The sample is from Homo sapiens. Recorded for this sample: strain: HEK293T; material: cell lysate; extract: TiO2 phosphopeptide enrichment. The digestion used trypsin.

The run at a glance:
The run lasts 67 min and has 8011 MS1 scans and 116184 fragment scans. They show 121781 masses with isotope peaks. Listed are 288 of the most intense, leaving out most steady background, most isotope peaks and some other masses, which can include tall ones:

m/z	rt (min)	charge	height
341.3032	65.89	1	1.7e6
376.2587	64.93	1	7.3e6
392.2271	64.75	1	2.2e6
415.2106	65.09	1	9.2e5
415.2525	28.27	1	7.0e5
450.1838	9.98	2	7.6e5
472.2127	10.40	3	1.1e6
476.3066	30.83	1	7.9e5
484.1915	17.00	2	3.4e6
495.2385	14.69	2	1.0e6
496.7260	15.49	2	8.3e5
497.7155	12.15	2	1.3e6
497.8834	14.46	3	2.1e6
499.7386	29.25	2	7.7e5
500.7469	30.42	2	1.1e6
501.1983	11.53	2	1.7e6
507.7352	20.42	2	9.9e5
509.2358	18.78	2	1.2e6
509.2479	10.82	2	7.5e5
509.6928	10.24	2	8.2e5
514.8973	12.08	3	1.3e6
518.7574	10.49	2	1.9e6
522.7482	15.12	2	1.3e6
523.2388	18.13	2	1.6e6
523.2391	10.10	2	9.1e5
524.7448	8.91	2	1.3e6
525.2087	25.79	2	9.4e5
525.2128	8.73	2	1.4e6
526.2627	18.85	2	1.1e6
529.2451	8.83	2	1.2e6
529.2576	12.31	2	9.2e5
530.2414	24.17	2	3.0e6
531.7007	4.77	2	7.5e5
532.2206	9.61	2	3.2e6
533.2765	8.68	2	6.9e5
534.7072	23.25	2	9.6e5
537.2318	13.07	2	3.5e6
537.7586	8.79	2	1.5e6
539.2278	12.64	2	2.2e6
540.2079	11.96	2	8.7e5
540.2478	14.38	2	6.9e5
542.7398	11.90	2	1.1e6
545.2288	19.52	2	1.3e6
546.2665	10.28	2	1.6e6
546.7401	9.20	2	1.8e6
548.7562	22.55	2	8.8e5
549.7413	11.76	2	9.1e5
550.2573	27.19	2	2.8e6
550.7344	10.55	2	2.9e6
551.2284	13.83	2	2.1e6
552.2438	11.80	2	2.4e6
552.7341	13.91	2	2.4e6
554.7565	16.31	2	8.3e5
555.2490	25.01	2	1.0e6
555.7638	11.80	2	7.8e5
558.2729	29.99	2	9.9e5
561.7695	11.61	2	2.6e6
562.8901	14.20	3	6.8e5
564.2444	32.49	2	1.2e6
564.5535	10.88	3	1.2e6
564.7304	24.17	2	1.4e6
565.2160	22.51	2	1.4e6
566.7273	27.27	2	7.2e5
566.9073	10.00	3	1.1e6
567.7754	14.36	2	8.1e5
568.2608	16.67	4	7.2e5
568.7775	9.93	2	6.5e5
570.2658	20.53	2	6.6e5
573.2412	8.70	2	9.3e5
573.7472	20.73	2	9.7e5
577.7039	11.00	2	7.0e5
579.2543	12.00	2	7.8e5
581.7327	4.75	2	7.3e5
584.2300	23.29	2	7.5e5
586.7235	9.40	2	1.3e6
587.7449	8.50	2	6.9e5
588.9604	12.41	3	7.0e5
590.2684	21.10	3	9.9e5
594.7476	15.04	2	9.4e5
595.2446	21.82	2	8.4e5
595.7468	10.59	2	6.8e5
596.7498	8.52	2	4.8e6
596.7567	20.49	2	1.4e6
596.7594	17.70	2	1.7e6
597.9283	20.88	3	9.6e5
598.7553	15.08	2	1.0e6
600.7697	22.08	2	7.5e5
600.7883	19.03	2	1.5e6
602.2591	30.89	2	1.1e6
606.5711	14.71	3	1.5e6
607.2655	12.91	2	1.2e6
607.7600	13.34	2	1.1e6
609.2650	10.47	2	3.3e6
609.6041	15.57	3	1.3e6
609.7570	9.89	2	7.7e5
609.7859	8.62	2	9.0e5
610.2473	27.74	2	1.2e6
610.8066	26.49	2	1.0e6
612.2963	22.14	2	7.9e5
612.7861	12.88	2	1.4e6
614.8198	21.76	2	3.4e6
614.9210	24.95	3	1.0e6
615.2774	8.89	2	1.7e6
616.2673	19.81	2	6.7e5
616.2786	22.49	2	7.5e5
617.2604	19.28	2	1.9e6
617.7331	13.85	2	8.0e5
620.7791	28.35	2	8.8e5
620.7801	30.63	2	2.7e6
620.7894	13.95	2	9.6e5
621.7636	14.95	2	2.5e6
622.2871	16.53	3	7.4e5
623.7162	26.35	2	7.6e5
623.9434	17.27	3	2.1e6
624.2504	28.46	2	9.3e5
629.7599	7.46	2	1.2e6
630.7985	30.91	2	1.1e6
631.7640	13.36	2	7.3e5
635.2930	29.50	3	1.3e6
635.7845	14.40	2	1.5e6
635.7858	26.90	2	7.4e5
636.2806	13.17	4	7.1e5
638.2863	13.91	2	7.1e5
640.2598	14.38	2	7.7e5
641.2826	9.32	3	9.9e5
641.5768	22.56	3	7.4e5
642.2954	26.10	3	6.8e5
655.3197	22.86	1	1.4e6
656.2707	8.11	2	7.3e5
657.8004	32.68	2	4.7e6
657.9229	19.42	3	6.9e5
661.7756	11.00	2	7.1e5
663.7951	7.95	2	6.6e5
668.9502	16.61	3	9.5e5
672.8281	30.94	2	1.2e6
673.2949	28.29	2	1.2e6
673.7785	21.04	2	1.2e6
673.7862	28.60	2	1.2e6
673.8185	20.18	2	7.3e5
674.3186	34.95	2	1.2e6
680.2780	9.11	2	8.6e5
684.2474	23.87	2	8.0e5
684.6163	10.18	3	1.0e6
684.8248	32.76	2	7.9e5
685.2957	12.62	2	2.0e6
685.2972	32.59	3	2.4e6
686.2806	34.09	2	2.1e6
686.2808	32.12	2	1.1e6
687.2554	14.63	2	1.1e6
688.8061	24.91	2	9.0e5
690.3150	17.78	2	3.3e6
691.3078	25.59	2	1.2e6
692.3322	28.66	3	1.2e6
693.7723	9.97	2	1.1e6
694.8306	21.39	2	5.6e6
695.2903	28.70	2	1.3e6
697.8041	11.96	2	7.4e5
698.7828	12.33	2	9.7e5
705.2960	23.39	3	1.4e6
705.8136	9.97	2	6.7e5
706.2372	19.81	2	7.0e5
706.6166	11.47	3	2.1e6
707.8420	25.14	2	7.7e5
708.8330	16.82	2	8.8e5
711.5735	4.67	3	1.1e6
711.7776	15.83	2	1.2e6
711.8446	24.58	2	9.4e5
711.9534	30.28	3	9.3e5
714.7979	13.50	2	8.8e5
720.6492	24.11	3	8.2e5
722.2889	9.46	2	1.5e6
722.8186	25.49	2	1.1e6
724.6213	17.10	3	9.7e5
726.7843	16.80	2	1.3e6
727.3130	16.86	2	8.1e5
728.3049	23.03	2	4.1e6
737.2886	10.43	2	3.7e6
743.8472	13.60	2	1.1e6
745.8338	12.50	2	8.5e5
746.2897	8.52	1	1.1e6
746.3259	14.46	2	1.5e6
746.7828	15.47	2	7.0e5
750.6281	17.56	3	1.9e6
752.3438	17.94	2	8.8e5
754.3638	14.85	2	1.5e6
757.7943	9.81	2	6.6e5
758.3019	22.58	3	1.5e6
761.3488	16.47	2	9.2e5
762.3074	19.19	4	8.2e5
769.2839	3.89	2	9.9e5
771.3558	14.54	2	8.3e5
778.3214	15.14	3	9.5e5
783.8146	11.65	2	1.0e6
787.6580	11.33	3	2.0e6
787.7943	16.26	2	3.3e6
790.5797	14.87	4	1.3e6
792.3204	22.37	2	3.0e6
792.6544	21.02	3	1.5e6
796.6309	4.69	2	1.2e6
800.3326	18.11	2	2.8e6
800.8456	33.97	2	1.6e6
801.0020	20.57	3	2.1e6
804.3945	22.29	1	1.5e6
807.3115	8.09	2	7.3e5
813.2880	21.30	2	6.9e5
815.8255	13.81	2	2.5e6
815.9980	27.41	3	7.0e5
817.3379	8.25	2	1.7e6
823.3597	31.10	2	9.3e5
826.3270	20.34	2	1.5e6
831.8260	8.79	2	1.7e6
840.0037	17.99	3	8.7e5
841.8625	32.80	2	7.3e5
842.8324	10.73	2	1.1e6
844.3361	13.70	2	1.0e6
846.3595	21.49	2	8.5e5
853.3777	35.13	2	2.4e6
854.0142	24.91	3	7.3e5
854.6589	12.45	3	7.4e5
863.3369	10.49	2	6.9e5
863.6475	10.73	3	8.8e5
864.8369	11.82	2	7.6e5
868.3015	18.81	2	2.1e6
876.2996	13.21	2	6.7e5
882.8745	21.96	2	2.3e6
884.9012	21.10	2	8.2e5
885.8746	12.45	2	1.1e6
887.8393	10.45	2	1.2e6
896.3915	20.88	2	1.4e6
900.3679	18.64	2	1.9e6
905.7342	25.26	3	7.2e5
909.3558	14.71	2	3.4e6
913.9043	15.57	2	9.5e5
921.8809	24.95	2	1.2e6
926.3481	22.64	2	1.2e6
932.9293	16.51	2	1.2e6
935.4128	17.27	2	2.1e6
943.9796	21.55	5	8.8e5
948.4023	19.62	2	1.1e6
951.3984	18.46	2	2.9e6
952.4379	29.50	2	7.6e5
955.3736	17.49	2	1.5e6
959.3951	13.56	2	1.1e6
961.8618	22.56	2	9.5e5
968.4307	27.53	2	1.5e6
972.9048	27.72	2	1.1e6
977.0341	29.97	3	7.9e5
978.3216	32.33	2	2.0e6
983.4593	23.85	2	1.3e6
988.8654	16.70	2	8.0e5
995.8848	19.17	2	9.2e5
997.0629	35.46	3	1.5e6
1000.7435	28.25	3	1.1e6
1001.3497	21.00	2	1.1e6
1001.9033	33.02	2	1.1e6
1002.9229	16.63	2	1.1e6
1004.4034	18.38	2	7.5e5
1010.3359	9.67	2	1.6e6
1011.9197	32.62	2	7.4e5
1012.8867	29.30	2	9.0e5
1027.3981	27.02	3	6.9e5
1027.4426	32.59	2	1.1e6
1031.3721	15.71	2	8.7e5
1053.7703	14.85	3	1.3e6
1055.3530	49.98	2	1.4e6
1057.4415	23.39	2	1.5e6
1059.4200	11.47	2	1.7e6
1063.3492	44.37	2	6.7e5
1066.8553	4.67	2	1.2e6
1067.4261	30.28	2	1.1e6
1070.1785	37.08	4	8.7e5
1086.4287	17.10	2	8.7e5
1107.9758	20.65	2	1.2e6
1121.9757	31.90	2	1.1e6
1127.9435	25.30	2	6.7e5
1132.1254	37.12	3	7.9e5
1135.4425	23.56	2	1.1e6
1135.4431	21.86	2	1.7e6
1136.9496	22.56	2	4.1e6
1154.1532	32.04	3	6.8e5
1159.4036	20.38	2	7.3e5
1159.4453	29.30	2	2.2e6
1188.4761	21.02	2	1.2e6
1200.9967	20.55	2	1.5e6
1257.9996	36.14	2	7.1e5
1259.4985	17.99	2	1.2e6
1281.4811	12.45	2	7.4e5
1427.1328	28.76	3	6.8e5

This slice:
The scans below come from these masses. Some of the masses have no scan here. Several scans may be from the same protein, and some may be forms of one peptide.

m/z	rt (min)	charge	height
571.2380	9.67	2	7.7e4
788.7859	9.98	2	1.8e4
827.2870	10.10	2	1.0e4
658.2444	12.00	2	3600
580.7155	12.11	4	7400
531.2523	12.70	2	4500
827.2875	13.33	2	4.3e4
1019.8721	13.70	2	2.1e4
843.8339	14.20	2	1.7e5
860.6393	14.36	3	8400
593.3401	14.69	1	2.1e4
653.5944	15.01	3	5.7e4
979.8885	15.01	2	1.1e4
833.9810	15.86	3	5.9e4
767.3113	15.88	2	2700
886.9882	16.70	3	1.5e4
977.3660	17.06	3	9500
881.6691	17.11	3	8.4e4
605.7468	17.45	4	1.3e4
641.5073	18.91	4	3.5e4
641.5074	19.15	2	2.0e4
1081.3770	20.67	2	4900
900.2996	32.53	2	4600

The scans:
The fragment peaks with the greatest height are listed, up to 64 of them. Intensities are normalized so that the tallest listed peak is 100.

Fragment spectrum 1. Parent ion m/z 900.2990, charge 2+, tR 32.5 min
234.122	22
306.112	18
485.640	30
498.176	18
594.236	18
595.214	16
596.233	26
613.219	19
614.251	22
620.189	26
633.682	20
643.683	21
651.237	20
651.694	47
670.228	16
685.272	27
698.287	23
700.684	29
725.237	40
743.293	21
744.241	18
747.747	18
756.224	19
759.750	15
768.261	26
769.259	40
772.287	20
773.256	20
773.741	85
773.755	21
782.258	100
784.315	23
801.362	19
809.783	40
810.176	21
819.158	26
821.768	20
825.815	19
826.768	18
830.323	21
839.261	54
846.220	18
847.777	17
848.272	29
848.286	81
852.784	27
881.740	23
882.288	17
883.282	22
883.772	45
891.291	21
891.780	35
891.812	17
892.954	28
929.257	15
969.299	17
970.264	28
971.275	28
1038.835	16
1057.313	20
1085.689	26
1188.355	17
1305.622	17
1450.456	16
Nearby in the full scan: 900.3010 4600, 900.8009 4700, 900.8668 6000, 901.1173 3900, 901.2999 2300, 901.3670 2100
Fragment annotation: 485.640 = b9^2; 498.176 = b5; 594.236 = y5-H2O; 595.214 = y5-NH3; 651.694 = b12^2; 670.228 = b7; 725.237 = b13^2; 743.293 = y6; 773.256 = b14-H2O^2; 773.741 = b14-NH3^2; 773.755 = b14-H2O^2 isotope; 782.258 = b14^2; 830.323 = y7; 839.261 = b15-NH3^2; 847.777 = b15^2; 848.272 = b15^2 isotope; 891.291 = precursor-H2O^2; 891.780 = precursor-NH3^2; 970.264 = b9; 971.275 = b9 isotope; 1057.313 = b10; 1188.355 = b11
Peptide call: GGHMDDGGY[Phospho]SMNFNMS
Estimated probability: 0.99
Source protein: RNA-binding motif protein, X chromosome (RBMX, P38159) (or a close relative)

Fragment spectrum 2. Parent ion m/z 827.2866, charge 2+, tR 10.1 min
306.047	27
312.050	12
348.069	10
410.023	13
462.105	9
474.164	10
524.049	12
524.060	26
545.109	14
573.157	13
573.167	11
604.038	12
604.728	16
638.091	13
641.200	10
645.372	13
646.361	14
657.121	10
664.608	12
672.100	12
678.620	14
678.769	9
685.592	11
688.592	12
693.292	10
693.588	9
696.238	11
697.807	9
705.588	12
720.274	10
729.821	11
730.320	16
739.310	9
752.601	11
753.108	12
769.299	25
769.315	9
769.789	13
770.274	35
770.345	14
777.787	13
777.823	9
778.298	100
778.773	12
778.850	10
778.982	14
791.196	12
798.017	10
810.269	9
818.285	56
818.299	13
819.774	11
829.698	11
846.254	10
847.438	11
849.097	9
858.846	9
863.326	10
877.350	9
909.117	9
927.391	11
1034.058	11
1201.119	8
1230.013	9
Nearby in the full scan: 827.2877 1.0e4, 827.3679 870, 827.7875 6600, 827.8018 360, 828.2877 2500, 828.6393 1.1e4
Fragment annotation: 693.292 = b7; 778.298 = precursor-H3PO4^2; 818.285 = precursor-H2O^2; 846.254 = y6; 877.350 = b9-H3PO4
Peptide call: DGYGGSRDS[Phospho]Y[Phospho]SSSR
Estimated probability: 0.15
Could also be: DGYGGSRDS[Phospho]YS[Phospho]SSR, 0.10; DGYGGSRDS[Phospho]YSS[Phospho]SR, 0.05; DGYGGSRDS[Phospho]YSSS[Phospho]R, 0.05
The doubt is over which residue is modified.
Source protein: RNA-binding motif protein, X chromosome (RBMX, P38159) (or a close relative), if the peptide is right

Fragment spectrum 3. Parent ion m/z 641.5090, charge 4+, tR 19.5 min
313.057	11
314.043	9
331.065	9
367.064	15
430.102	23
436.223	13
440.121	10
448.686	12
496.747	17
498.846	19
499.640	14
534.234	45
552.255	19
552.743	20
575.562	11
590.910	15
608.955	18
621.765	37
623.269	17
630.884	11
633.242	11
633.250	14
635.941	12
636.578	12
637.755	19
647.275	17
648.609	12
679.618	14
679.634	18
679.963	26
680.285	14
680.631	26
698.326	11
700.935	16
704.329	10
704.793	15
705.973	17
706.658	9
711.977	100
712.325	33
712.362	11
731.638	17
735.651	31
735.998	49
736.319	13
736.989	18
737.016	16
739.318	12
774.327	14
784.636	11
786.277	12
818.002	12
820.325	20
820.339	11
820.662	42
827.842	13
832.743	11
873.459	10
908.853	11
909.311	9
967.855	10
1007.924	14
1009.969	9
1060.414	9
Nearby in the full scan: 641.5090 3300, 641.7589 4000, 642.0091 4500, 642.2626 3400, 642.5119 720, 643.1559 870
Fragment annotation: 331.065 = a2; 430.102 = b3; 436.223 = y4; 534.234 = y17^4; 647.275 = y15^3; 679.618 = y16^3; 704.793 = y11^2; 711.977 = y17^3; 735.651 = y18^3
Peptide call: DY[Phospho]APPPRDYTYRDY[Phospho]GHSSSR
Estimated probability: 0.55
Could also be: DY[Phospho]APPPRDYTY[Phospho]RDYGHSSSR, 0.20; DY[Phospho]APPPRDY[Phospho]TYRDYGHSSSR, 0.05
The doubt is over which residue is modified.
Source protein: RNA-binding motif protein, X chromosome (RBMX, P38159) (or a close relative)

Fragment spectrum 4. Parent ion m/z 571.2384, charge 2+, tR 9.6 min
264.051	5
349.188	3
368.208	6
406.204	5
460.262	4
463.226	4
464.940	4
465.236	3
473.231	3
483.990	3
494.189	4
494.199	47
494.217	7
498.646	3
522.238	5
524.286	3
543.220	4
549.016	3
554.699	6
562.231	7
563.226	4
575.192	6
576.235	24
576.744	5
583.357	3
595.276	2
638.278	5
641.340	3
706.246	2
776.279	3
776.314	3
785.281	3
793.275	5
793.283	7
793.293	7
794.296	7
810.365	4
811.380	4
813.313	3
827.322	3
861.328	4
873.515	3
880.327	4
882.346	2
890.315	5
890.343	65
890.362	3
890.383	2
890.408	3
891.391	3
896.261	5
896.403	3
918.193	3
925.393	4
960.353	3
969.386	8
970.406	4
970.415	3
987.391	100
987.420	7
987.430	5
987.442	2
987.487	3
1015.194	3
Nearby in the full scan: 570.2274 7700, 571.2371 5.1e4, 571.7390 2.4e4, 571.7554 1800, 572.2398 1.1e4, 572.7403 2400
Fragment annotation: 349.188 = b4; 406.204 = y4; 463.226 = y5; 494.199 = y9^2; 562.231 = precursor-H2O^2; 706.246 = y6; 793.283 = y7; 793.293 = b8; 880.327 = b9; 890.343 = y8; 969.386 = y9-H2O; 987.391 = y9
Peptide call: GPPPSY[Phospho]GGSSR
Estimated probability: 0.99
Source protein: RNA-binding motif protein, X chromosome (RBMX, P38159) (or a close relative)

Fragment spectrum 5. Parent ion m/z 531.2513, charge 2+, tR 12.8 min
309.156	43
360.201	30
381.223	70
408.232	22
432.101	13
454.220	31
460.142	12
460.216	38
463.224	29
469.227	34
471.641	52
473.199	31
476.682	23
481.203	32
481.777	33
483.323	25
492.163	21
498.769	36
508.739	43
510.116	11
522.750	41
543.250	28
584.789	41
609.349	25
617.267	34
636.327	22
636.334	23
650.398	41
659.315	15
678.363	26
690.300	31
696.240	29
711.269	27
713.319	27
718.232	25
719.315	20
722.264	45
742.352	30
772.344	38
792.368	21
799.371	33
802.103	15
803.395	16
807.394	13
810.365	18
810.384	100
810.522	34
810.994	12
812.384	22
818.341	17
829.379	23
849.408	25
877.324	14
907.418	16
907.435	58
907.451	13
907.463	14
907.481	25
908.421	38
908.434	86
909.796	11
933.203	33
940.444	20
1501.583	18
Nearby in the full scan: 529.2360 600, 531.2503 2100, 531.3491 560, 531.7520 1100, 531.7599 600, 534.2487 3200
Relative to scan 4, the neutral mass is about 79.97 Da lighter. Recurring here: that scan's y5. Moved by the same mass, divided by the ion's charge: that scan's b8 to 713.319, y8 to 810.365, y9 to 907.435, y9^2 to 454.220.
Fragment annotation: 454.220 = y9^2; 463.224 = y5; 522.750 = precursor-NH3^2; 713.319 = b8; 792.368 = y8-H2O; 810.365 = y8; 907.435 = y9
Peptide call: GPPPSYGGSSR
Estimated probability: 0.90
Source protein: RNA-binding motif protein, X chromosome (RBMX, P38159) (or a close relative)

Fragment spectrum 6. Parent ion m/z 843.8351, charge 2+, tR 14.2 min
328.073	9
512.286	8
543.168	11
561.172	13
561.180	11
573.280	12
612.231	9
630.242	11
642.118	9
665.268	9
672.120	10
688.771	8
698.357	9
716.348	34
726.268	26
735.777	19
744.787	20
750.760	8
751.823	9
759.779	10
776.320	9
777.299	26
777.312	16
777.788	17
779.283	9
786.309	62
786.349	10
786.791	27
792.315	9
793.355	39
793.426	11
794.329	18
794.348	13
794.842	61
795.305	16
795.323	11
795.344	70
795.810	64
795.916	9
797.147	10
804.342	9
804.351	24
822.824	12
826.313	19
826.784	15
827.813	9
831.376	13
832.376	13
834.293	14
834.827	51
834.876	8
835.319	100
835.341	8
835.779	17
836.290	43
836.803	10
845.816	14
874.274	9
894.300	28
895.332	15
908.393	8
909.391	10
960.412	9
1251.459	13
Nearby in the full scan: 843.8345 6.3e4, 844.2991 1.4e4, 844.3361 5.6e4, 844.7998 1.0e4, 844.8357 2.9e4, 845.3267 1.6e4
Fragment annotation: 573.280 = y5; 776.320 = y7-NH3; 777.312 = y12-H2O^2; 779.283 = b5; 786.309 = y12^2; 793.355 = y7; 794.842 = precursor-H3PO4^2; 795.344 = precursor-H3PO4^2 isotope; 834.827 = precursor-H2O^2; 835.319 = precursor-NH3^2; 894.300 = b6; 908.393 = y8; 1251.459 = b9
Peptide call: DY[Phospho]TYRDYGHSSSR
Estimated probability: 0.45
Could also be: DYTY[Phospho]RDYGHSSSR, 0.40; DYT[Phospho]YRDYGHSSSR, 0.05
The doubt is over which residue is modified.
Source protein: RNA-binding motif protein, X chromosome (RBMX, P38159) (or a close relative)

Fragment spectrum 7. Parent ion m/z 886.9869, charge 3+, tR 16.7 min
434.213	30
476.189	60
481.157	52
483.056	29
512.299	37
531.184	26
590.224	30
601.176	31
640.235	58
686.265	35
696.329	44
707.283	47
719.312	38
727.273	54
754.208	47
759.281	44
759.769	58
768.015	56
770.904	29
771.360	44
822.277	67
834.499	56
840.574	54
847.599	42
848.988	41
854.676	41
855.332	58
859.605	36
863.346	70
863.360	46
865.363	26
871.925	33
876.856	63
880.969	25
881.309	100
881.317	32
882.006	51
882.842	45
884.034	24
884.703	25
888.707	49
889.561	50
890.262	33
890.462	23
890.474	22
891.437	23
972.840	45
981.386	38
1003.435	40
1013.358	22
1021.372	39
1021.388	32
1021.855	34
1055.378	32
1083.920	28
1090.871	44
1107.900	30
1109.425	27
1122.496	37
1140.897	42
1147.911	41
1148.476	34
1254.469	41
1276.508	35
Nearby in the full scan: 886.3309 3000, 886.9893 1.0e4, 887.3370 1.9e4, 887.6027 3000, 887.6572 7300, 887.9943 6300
Fragment annotation: 481.157 = b4; 707.283 = y11^2; 759.281 = b13^2; 880.969 = precursor-H2O^3; 881.309 = precursor-NH3^3; 972.840 = y16^2; 1021.372 = y17^2; 1055.378 = y8
Peptide call: DYSDHPSGGSY[Phospho]RDSY[Phospho]ESYGNSR
Estimated probability: 0.35
Could also be: DYSDHPSGGSY[Phospho]RDSYESY[Phospho]GNSR, 0.20; DYSDHPSGGSYRDSY[Phospho]ESY[Phospho]GNSR, 0.05; DYSDHPSGGSY[Phospho]RDSYES[Phospho]YGNSR, 0.05
The doubt is over which residue is modified.
Source protein: RNA-binding motif protein, X chromosome (RBMX, P38159) (or a close relative), if the peptide is right

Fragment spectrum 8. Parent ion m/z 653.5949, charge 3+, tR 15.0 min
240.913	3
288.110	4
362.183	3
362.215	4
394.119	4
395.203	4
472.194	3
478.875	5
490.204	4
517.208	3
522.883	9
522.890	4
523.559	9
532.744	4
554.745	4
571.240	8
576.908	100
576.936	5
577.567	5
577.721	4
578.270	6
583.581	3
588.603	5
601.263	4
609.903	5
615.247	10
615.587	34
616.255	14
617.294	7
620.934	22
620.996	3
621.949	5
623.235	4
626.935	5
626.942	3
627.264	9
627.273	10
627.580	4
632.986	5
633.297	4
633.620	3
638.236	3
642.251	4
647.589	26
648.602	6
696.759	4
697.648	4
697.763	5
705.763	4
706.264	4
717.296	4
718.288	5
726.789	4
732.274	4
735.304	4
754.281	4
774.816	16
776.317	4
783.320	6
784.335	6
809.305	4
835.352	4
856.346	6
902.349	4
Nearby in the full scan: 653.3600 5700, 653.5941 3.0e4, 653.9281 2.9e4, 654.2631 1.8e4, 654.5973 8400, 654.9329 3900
Fragment annotation: 362.183 = y6^2; 394.119 = b3; 395.203 = y3; 576.908 = y14^3; 615.247 = y15^3; 620.934 = precursor-H3PO4^3; 647.589 = precursor-H2O^3; 696.759 = b11^2; 717.296 = b6-NH3; 754.281 = b12^2; 774.816 = y13-NH3^2; 783.320 = y13^2; 856.346 = y14-NH3^2
Peptide call: DDYPSRGY[Phospho]SDRDGYGR
Estimated probability: 0.75
Could also be: DDYPSRGYS[Phospho]DRDGYGR, 0.05; DDYPS[Phospho]RGYSDRDGYGR, 0.05
The doubt is over which residue is modified.
Source protein: RNA-binding motif protein, X chromosome (RBMX, P38159)

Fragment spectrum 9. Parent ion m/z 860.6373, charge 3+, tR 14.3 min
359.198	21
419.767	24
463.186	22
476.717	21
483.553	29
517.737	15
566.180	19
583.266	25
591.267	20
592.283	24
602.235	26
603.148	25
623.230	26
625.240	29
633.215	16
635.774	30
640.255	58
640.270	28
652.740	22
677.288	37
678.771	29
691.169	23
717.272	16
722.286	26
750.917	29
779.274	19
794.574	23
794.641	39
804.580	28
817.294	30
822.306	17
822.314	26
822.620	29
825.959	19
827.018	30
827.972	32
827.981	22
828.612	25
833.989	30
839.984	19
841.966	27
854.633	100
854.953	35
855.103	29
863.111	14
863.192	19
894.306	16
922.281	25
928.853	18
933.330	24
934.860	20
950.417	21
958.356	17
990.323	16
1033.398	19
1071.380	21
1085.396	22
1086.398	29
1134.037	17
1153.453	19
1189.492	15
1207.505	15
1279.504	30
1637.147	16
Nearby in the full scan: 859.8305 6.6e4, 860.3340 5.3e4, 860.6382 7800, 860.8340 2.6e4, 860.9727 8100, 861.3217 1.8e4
Fragment annotation: 359.198 = y3; 602.235 = y4; 625.240 = y10^2; 717.272 = y5; 722.286 = y12^2; 779.274 = b5; 827.972 = precursor-H3PO4^3; 854.633 = precursor-H2O^3; 854.953 = precursor-NH3^3; 894.306 = b6
Peptide call: DY[Phospho]TYRDY[Phospho]GHSSSRDDY[Phospho]PSR
Estimated probability: 0.40
Could also be: DYTY[Phospho]RDY[Phospho]GHSSSRDDY[Phospho]PSR, 0.30
The doubt is over which residue is modified.
Source protein: RNA-binding motif protein, X chromosome (RBMX, P38159) (or a close relative), if the peptide is right

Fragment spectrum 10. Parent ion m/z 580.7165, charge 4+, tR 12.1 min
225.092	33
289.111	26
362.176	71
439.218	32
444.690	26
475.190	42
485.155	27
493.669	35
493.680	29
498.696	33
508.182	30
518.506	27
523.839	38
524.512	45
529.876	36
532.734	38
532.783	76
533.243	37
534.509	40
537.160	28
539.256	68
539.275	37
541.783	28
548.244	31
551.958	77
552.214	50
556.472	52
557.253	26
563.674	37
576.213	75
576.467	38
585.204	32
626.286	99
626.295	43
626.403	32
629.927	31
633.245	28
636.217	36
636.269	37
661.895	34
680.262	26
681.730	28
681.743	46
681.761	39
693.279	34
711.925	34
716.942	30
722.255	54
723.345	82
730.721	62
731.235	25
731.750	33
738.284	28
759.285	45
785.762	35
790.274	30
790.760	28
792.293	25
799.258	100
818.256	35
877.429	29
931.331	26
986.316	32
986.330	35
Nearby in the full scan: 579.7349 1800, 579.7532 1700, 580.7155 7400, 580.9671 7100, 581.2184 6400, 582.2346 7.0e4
Fragment annotation: 289.111 = internal-SGGS; 362.176 = y7^2; 508.182 = b8^2; 539.256 = y5; 551.958 = y18^4; 552.214 = y18^4 isotope; 576.213 = precursor-H2O^4; 576.467 = precursor-NH3^4; 626.286 = y6; 723.345 = y7; 730.721 = b11^2; 790.760 = b12-NH3^2; 799.258 = b12^2
Peptide call: DGY[Phospho]GRDRDY[Phospho]SDHPSGGSYR
Estimated probability: 0.80
Could also be: DGY[Phospho]GRDRDYS[Phospho]DHPSGGSYR, 0.05
The doubt is over which residue is modified.
Source protein: RNA-binding motif protein, X chromosome (RBMX, P38159) (or a close relative)

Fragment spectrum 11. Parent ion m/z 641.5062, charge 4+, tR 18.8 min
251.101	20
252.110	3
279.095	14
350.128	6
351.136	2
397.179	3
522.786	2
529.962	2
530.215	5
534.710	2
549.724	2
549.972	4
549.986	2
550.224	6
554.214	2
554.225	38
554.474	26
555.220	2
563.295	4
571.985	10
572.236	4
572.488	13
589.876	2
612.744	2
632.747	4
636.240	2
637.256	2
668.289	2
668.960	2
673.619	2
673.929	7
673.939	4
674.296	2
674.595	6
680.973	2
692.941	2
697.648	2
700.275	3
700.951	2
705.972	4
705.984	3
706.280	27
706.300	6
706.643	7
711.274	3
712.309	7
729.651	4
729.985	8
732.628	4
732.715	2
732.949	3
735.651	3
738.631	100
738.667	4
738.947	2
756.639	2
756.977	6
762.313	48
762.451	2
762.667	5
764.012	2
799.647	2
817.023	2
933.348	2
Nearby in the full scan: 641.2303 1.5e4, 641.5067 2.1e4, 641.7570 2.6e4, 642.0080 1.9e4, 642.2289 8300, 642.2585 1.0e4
Fragment annotation: 251.101 = a2; 279.095 = b2; 350.128 = b3; 397.179 = y7^2; 554.225 = y17^4; 554.474 = y17^4 isotope; 563.295 = internal-PPPRD; 571.985 = y18^4; 572.236 = y18^4 isotope; 637.256 = precursor-NH3^4; 673.929 = y15^3; 706.280 = y16^3; 738.631 = y17^3; 738.947 = b17^3; 762.313 = y18^3
Peptide call: DYAPPPRDY[Phospho]TY[Phospho]RDYGHSSSR
Estimated probability: 0.20
Could also be: DYAPPPRDY[Phospho]TYRDY[Phospho]GHSSSR, 0.15; DYAPPPRDYTY[Phospho]RDY[Phospho]GHSSSR, 0.10
The doubt is over which residue is modified.
Source protein: RNA-binding motif protein, X chromosome (RBMX, P38159) (or a close relative), if the peptide is right

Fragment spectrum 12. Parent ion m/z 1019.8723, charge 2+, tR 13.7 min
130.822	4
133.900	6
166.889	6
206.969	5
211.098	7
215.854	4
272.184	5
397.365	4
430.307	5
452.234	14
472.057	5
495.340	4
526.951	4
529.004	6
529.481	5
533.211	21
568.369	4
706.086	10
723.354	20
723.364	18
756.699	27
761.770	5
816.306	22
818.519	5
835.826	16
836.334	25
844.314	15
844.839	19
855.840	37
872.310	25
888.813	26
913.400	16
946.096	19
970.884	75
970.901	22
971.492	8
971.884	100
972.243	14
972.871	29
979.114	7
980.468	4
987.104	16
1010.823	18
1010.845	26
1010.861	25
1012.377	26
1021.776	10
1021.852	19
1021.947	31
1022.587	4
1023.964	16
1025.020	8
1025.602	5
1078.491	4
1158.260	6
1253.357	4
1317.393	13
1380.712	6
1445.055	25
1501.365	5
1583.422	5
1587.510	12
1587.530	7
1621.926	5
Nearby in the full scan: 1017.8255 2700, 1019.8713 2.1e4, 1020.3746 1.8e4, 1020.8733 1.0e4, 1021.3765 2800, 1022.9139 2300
Fragment annotation: 452.234 = y4; 723.354 = y6; 855.840 = y14-H3PO4^2; 970.884 = precursor-H3PO4^2; 1010.861 = precursor-H2O^2; 1587.510 = b12
Peptide call: DDY[Phospho]PSRGYS[Phospho]DRDGYGR
Estimated probability: 0.20
Could also be: DDYPSRGY[Phospho]S[Phospho]DRDGYGR, 0.15; DDYPS[Phospho]RGYS[Phospho]DRDGYGR, 0.05; DDYPS[Phospho]RGY[Phospho]SDRDGYGR, 0.05
The doubt is over which residue is modified.
Source protein: RNA-binding motif protein, X chromosome (RBMX, P38159), if the peptide is right

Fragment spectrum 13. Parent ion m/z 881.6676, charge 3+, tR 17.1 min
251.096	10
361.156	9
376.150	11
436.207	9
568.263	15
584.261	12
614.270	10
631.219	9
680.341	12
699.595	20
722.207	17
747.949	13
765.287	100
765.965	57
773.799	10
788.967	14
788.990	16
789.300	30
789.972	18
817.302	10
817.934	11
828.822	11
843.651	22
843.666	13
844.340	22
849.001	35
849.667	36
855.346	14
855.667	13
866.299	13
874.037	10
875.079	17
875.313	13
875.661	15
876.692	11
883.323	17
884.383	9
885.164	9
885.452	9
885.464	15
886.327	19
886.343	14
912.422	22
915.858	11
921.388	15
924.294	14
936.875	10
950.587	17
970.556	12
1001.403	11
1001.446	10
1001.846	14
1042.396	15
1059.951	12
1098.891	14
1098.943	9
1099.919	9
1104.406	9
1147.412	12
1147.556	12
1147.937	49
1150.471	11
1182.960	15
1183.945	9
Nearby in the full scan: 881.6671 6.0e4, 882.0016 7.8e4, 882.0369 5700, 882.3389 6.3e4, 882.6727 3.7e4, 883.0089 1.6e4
Fragment annotation: -
Peptide call: unidentified

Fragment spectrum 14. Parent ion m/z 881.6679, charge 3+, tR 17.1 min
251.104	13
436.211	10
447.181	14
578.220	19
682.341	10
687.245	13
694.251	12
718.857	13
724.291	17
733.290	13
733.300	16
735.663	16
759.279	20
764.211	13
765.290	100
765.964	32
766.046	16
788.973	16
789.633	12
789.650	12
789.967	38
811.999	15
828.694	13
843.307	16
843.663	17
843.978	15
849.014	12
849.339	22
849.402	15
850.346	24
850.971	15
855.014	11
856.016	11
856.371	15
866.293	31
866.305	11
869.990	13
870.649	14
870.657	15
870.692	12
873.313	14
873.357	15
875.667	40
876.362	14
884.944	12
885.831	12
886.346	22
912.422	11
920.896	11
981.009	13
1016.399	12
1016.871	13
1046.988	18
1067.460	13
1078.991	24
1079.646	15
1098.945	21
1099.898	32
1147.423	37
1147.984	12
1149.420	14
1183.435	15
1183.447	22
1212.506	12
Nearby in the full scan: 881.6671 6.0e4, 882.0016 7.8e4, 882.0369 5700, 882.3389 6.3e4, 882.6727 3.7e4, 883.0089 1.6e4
Fragment annotation: 251.104 = a2; 436.211 = y4; 447.181 = b4; 578.220 = b9^2; 694.251 = y10^2; 849.014 = precursor-H3PO4^3; 866.293 = y12^2; 873.313 = y7; 875.667 = precursor-H2O^3; 885.831 = b13^2; 912.422 = b8; 1147.423 = y17^2
Peptide call: DYAPPPRDY[Phospho]TY[Phospho]RDY[Phospho]GHSSSR
Estimated probability: 0.60
Source protein: RNA-binding motif protein, X chromosome (RBMX, P38159) (or a close relative), if the peptide is right

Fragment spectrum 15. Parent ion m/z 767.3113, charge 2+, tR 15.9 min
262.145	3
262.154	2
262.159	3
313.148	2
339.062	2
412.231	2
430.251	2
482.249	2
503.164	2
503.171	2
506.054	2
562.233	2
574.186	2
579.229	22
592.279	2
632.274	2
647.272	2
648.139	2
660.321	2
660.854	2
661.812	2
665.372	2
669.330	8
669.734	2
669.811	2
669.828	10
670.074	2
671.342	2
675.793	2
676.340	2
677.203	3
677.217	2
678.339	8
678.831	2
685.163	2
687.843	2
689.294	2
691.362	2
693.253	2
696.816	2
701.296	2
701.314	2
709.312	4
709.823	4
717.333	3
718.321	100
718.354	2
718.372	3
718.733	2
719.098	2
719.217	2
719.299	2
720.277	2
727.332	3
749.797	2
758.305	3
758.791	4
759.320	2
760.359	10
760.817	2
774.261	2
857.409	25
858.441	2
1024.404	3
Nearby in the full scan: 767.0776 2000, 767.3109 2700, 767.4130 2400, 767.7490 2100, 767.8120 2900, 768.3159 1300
Fragment annotation: 412.231 = y4-H3PO4; 647.272 = y5; 718.321 = precursor-H3PO4^2; 758.305 = precursor-H2O^2; 758.791 = precursor-NH3^2; 760.359 = y6; 774.261 = b6; 1024.404 = b8
Peptide call: SQLY[Phospho]SDLHT[Phospho]PGR
Estimated probability: 0.75
Could also be: S[Phospho]QLYSDLHT[Phospho]PGR, 0.15
The doubt is over which residue is modified.
Source protein: Patched domain-containing protein 4 (PTCHD4, Q6ZW05)

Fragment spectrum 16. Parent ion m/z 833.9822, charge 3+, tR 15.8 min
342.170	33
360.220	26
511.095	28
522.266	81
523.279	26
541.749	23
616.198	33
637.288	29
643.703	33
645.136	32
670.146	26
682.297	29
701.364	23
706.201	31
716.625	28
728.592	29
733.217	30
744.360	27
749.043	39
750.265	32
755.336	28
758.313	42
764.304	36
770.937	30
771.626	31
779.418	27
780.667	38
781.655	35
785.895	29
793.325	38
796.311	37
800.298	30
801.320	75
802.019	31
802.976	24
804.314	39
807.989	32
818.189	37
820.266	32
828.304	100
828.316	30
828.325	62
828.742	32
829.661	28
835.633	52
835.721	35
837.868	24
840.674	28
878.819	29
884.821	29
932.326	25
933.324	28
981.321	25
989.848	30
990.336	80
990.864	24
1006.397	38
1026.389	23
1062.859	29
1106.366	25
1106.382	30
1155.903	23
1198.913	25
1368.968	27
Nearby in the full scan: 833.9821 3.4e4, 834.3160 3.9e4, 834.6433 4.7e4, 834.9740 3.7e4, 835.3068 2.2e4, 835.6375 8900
Fragment annotation: 522.266 = y4; 541.749 = y9^2; 637.288 = y5; 682.297 = y12^2; 801.320 = precursor-H3PO4^3; 828.304 = precursor-NH3^3; 932.326 = b14^2; 981.321 = b15-NH3^2; 989.848 = b15^2; 1062.859 = b16-NH3^2
Peptide call: DYTY[Phospho]RDY[Phospho]GHSSSRDDYPSR
Estimated probability: 0.25
Could also be: DY[Phospho]TYRDY[Phospho]GHSSSRDDYPSR, 0.20; DY[Phospho]TY[Phospho]RDYGHSSSRDDYPSR, 0.10
The doubt is over which residue is modified.
Source protein: RNA-binding motif protein, X chromosome (RBMX, P38159) (or a close relative), if the peptide is right

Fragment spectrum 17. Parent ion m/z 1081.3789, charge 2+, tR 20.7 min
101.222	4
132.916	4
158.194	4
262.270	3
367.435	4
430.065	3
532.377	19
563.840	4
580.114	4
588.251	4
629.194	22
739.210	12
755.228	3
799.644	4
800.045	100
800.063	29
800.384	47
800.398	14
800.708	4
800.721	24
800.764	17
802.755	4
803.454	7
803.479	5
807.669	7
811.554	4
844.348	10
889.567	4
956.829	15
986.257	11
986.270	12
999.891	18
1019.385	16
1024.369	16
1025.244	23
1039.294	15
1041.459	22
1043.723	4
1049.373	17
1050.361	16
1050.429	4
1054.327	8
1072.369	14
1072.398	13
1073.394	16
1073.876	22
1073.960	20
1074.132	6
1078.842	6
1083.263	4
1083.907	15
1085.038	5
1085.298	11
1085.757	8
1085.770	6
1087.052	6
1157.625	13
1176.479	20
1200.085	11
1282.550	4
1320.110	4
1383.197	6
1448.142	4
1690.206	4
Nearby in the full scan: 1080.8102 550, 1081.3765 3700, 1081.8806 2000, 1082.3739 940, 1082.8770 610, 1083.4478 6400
Fragment annotation: 629.194 = b6; 844.348 = y7; 986.270 = b9; 1024.369 = y17^2; 1049.373 = precursor-CH4SO^2; 1072.369 = precursor-H2O^2; 1072.398 = y9-NH3; 1073.394 = y9-NH3 isotope; 1176.479 = y10
Peptide call: GGHM[Oxidation]DDGGY[Phospho]SMNFNM[Oxidation]SSSR
Estimated probability: 0.55
Source protein: RNA-binding motif protein, X chromosome (RBMX, P38159) (or a close relative), if the peptide is right

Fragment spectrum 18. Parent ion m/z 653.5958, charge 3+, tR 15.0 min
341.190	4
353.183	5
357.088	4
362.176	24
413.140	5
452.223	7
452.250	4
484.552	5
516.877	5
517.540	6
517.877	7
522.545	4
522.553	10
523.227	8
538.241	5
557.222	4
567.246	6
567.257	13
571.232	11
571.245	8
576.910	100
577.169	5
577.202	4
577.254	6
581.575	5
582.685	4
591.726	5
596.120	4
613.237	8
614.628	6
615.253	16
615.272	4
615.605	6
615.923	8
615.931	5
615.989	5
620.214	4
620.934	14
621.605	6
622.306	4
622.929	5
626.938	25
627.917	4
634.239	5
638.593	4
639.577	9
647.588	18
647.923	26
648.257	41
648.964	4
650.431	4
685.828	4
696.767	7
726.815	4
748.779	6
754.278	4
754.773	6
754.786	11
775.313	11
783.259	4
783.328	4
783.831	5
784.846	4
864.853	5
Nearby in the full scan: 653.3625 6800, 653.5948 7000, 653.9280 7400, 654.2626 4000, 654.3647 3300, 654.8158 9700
Fragment annotation: 341.190 = internal-PSR; 362.176 = y6^2; 452.223 = y4; 522.553 = y13^3; 567.257 = y5; 576.910 = y14^3; 613.237 = y10^2; 615.253 = y15^3; 620.934 = precursor-H3PO4^3; 647.588 = precursor-H2O^3; 647.923 = precursor-NH3^3; 648.257 = precursor-NH3^3 isotope; 696.767 = b11^2; 754.278 = b12^2; 754.773 = b12^2 isotope; 783.328 = y13^2; 783.831 = y13^2 isotope; 864.853 = y14^2
Peptide call: DDYPSRGY[Phospho]SDRDGYGR
Estimated probability: 0.85
Source protein: RNA-binding motif protein, X chromosome (RBMX, P38159)

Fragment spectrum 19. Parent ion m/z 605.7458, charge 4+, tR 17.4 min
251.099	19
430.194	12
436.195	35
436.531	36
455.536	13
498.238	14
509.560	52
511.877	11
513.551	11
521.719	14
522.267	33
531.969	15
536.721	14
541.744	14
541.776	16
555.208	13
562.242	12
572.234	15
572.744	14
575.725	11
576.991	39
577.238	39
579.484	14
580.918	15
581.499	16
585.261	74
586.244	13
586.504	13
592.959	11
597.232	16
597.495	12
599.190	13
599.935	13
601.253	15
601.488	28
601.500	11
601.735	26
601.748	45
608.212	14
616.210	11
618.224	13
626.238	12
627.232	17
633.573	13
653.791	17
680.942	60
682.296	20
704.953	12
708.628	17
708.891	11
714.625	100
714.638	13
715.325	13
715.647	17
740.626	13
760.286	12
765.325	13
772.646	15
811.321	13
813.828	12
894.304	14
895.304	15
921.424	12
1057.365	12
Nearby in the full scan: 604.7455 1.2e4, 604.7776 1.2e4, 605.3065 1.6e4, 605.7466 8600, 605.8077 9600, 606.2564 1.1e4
Fragment annotation: 251.099 = a2; 436.195 = y11^3; 436.531 = y11^3 isotope; 498.238 = y8^2; 509.560 = y13^3; 522.267 = y4; 541.744 = y9^2; 576.991 = y18^4; 577.238 = y18^4 isotope; 585.261 = y10^2; 599.935 = y15^3; 601.488 = precursor-NH3^4; 601.735 = precursor-NH3^4 isotope; 616.210 = internal-TY[Phospho]RD; 633.573 = b15^3; 653.791 = y11^2; 680.942 = y16^3; 682.296 = y12^2; 714.625 = y17^3; 894.304 = b6; 895.304 = b6 isotope; 1057.365 = b7
Peptide call: DYTY[Phospho]RDYGHSSSRDDYPSR
Estimated probability: 0.55
Could also be: DY[Phospho]TYRDYGHSSSRDDYPSR, 0.40
The doubt is over which residue is modified.
Source protein: RNA-binding motif protein, X chromosome (RBMX, P38159) (or a close relative)

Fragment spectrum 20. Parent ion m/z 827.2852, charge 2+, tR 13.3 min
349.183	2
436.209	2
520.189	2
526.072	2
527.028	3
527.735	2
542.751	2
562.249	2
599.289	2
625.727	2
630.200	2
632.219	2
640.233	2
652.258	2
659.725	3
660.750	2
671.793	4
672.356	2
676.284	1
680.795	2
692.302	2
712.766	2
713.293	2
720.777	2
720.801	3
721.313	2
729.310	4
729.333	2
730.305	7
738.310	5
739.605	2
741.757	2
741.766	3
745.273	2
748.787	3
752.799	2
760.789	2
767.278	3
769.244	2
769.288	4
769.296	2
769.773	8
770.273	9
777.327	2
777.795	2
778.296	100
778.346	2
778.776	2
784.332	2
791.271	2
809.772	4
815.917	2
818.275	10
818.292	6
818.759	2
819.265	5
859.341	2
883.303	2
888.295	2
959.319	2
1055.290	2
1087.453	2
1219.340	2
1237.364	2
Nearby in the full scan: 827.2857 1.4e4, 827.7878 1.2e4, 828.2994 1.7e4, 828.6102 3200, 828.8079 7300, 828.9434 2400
Fragment annotation: 349.183 = y3; 436.209 = y4; 599.289 = y5; 720.777 = y13-H3PO4^2; 769.773 = y13^2; 770.273 = y13^2 isotope; 778.296 = precursor-H3PO4^2; 818.275 = precursor-H2O^2; 818.759 = precursor-NH3^2; 888.295 = b8; 1055.290 = b9
Peptide call: DGY[Phospho]GGSRDS[Phospho]YSSSR
Estimated probability: 0.55
Could also be: DGYGGS[Phospho]RDS[Phospho]YSSSR, 0.25
The doubt is over which residue is modified.
Source protein: RNA-binding motif protein, X chromosome (RBMX, P38159) (or a close relative), if the peptide is right

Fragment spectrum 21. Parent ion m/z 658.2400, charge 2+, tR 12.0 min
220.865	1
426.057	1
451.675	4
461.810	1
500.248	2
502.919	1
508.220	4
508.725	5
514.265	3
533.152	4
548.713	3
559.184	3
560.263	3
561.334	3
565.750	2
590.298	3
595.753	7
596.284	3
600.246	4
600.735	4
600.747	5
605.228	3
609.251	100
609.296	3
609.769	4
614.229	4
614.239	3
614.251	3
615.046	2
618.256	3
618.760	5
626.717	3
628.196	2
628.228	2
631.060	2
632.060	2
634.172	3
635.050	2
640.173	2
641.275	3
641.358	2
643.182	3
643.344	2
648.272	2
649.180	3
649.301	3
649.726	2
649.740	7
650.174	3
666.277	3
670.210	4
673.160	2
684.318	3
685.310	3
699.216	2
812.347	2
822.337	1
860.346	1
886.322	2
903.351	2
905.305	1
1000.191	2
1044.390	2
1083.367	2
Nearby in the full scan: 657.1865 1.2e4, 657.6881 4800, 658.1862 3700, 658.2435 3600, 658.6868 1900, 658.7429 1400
Fragment annotation: 451.675 = y7-H3PO4^2; 508.220 = y8-H3PO4^2; 508.725 = y8-H3PO4^2 isotope; 559.184 = b4; 590.298 = y5; 609.251 = precursor-H3PO4^2; 628.196 = b5-H3PO4; 649.726 = precursor-NH3^2
Peptide call: SDLY[Phospho]S[Phospho]SGRDR
Estimated probability: 0.70
Could also be: SDLY[Phospho]SS[Phospho]GRDR, 0.10
The doubt is over which residue is modified.
Source protein: RNA-binding motif protein, X chromosome (RBMX, P38159)

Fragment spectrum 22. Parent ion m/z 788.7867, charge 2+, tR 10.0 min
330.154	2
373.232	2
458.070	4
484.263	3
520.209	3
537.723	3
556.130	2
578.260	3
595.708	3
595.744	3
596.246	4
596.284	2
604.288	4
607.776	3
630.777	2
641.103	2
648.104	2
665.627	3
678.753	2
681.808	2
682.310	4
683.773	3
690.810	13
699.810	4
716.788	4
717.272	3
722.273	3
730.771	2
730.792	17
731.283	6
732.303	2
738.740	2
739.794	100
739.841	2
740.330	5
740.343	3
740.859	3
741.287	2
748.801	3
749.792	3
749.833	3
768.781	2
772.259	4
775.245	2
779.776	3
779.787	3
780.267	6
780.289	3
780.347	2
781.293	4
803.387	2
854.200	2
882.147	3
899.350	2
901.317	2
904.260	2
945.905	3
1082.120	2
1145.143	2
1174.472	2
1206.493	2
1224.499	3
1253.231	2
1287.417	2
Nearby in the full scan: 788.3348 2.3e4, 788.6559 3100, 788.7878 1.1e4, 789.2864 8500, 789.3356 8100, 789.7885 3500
Fragment annotation: 537.723 = y8^2; 739.794 = precursor-H3PO4^2; 779.776 = precursor-H2O^2; 780.267 = precursor-NH3^2; 901.317 = y7-NH3; 1287.417 = b10
Peptide call: GY[Phospho]SDRDGY[Phospho]GRDR
Estimated probability: 0.45
Could also be: GYS[Phospho]DRDGY[Phospho]GRDR, 0.10
The doubt is over which residue is modified.
Source protein: RNA-binding motif protein, X chromosome (RBMX, P38159), if the peptide is right

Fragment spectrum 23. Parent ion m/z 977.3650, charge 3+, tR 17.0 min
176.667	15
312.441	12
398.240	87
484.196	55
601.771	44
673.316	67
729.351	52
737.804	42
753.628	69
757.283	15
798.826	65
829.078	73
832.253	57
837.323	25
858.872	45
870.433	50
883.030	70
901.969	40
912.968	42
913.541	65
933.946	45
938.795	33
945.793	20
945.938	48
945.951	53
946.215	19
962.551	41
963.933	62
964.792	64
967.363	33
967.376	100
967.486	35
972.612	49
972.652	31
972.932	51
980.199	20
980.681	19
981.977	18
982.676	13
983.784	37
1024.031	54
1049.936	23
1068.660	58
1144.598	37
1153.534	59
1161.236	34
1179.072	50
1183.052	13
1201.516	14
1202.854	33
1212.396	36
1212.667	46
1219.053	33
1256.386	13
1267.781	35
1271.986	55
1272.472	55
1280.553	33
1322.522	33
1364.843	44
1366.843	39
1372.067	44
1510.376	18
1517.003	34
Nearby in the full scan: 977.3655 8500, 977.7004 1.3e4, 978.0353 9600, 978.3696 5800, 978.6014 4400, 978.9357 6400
Fragment annotation: 832.253 = b6; 837.323 = b14^2; 1049.936 = y18^2; 1272.472 = y21^2
Peptide call: DRDY[Phospho]SDHPSGGSYRDSY[Phospho]ESYGNSR
Estimated probability: 0.30
Could also be: DRDY[Phospho]SDHPSGGSYRDSYESY[Phospho]GNSR, 0.20
The doubt is over which residue is modified.
Source protein: RNA-binding motif protein, X chromosome (RBMX, P38159) (or a close relative), if the peptide is right

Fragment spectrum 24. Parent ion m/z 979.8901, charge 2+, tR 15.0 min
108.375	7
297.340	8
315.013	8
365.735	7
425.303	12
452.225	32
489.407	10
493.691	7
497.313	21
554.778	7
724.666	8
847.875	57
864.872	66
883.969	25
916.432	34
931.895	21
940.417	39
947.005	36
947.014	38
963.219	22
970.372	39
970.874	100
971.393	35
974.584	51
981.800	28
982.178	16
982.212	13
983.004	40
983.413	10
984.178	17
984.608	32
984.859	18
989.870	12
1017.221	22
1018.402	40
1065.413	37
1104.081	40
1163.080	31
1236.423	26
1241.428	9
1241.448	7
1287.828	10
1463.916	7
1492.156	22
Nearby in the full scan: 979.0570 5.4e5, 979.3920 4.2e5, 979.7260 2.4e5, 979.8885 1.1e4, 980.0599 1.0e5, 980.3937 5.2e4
Fragment annotation: 452.225 = y4; 864.872 = y14^2; 970.874 = precursor-H2O^2; 1236.423 = b10
Peptide call: DDY[Phospho]PSRGYSDRDGYGR
Estimated probability: 0.30
Could also be: DDYPSRGY[Phospho]SDRDGYGR, 0.25
The doubt is over which residue is modified.
Source protein: RNA-binding motif protein, X chromosome (RBMX, P38159), if the peptide is right

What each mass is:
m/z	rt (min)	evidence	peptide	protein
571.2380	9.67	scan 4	GPPPSY[Phospho]GGSSR	RBMX (or a close relative)
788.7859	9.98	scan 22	GY[Phospho]SDRDGY[Phospho]GRDR (only a guess)	RBMX, if the peptide is right
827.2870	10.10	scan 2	DGYGGSRDS[Phospho]Y[Phospho]SSSR (only a guess)	RBMX (or a close relative), if the peptide is right
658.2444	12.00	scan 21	SDLY[Phospho]S[Phospho]SGRDR (site uncertain)	RBMX
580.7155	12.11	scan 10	DGY[Phospho]GRDRDY[Phospho]SDHPSGGSYR (site uncertain)	RBMX (or a close relative)
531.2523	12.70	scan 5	GPPPSYGGSSR	RBMX (or a close relative)
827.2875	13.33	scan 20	DGY[Phospho]GGSRDS[Phospho]YSSSR (uncertain)	RBMX (or a close relative), if the peptide is right
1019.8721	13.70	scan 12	DDY[Phospho]PSRGYS[Phospho]DRDGYGR (only a guess)	RBMX, if the peptide is right
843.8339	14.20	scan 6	DY[Phospho]TYRDYGHSSSR (site uncertain)	RBMX (or a close relative)
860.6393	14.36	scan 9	DY[Phospho]TYRDY[Phospho]GHSSSRDDY[Phospho]PSR (only a guess)	RBMX (or a close relative), if the peptide is right
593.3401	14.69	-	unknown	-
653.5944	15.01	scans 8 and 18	DDYPSRGY[Phospho]SDRDGYGR	RBMX
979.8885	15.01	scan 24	DDY[Phospho]PSRGYSDRDGYGR (only a guess)	RBMX, if the peptide is right
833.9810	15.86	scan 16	DYTY[Phospho]RDY[Phospho]GHSSSRDDYPSR (only a guess)	RBMX (or a close relative), if the peptide is right
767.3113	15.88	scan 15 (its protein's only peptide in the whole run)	SQLY[Phospho]SDLHT[Phospho]PGR (site uncertain)	PTCHD4 (rests on one peptide)
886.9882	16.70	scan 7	DYSDHPSGGSY[Phospho]RDSY[Phospho]ESYGNSR (only a guess)	RBMX (or a close relative), if the peptide is right
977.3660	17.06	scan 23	DRDY[Phospho]SDHPSGGSYRDSY[Phospho]ESYGNSR (only a guess)	RBMX (or a close relative), if the peptide is right
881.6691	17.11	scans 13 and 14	DYAPPPRDY[Phospho]TY[Phospho]RDY[Phospho]GHSSSR (uncertain)	RBMX (or a close relative), if the peptide is right
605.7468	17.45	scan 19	DYTY[Phospho]RDYGHSSSRDDYPSR (site uncertain)	RBMX (or a close relative)
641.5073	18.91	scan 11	DYAPPPRDY[Phospho]TY[Phospho]RDYGHSSSR (only a guess)	RBMX (or a close relative), if the peptide is right
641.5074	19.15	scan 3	DY[Phospho]APPPRDYTYRDY[Phospho]GHSSSR (site uncertain)	RBMX (or a close relative)
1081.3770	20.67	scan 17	GGHM[Oxidation]DDGGY[Phospho]SMNFNM[Oxidation]SSSR (uncertain)	RBMX (or a close relative), if the peptide is right
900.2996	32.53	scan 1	GGHMDDGGY[Phospho]SMNFNMS	RBMX (or a close relative)

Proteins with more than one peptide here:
- Scans 1, 3, 4, 5, 6, 8, 10, 18, 19 and 21: 8 peptides of RNA-binding motif protein, X chromosome (RBMX, P38159). These scans cover residues 126-141, 233-282, 299-309 and 332-341 of its 391 residues. 6 of the peptides could also come from a close relative. Scans 2, 7, 9, 11, 12, 14, 16, 17, 20, 22, 23 and 24 may belong here too.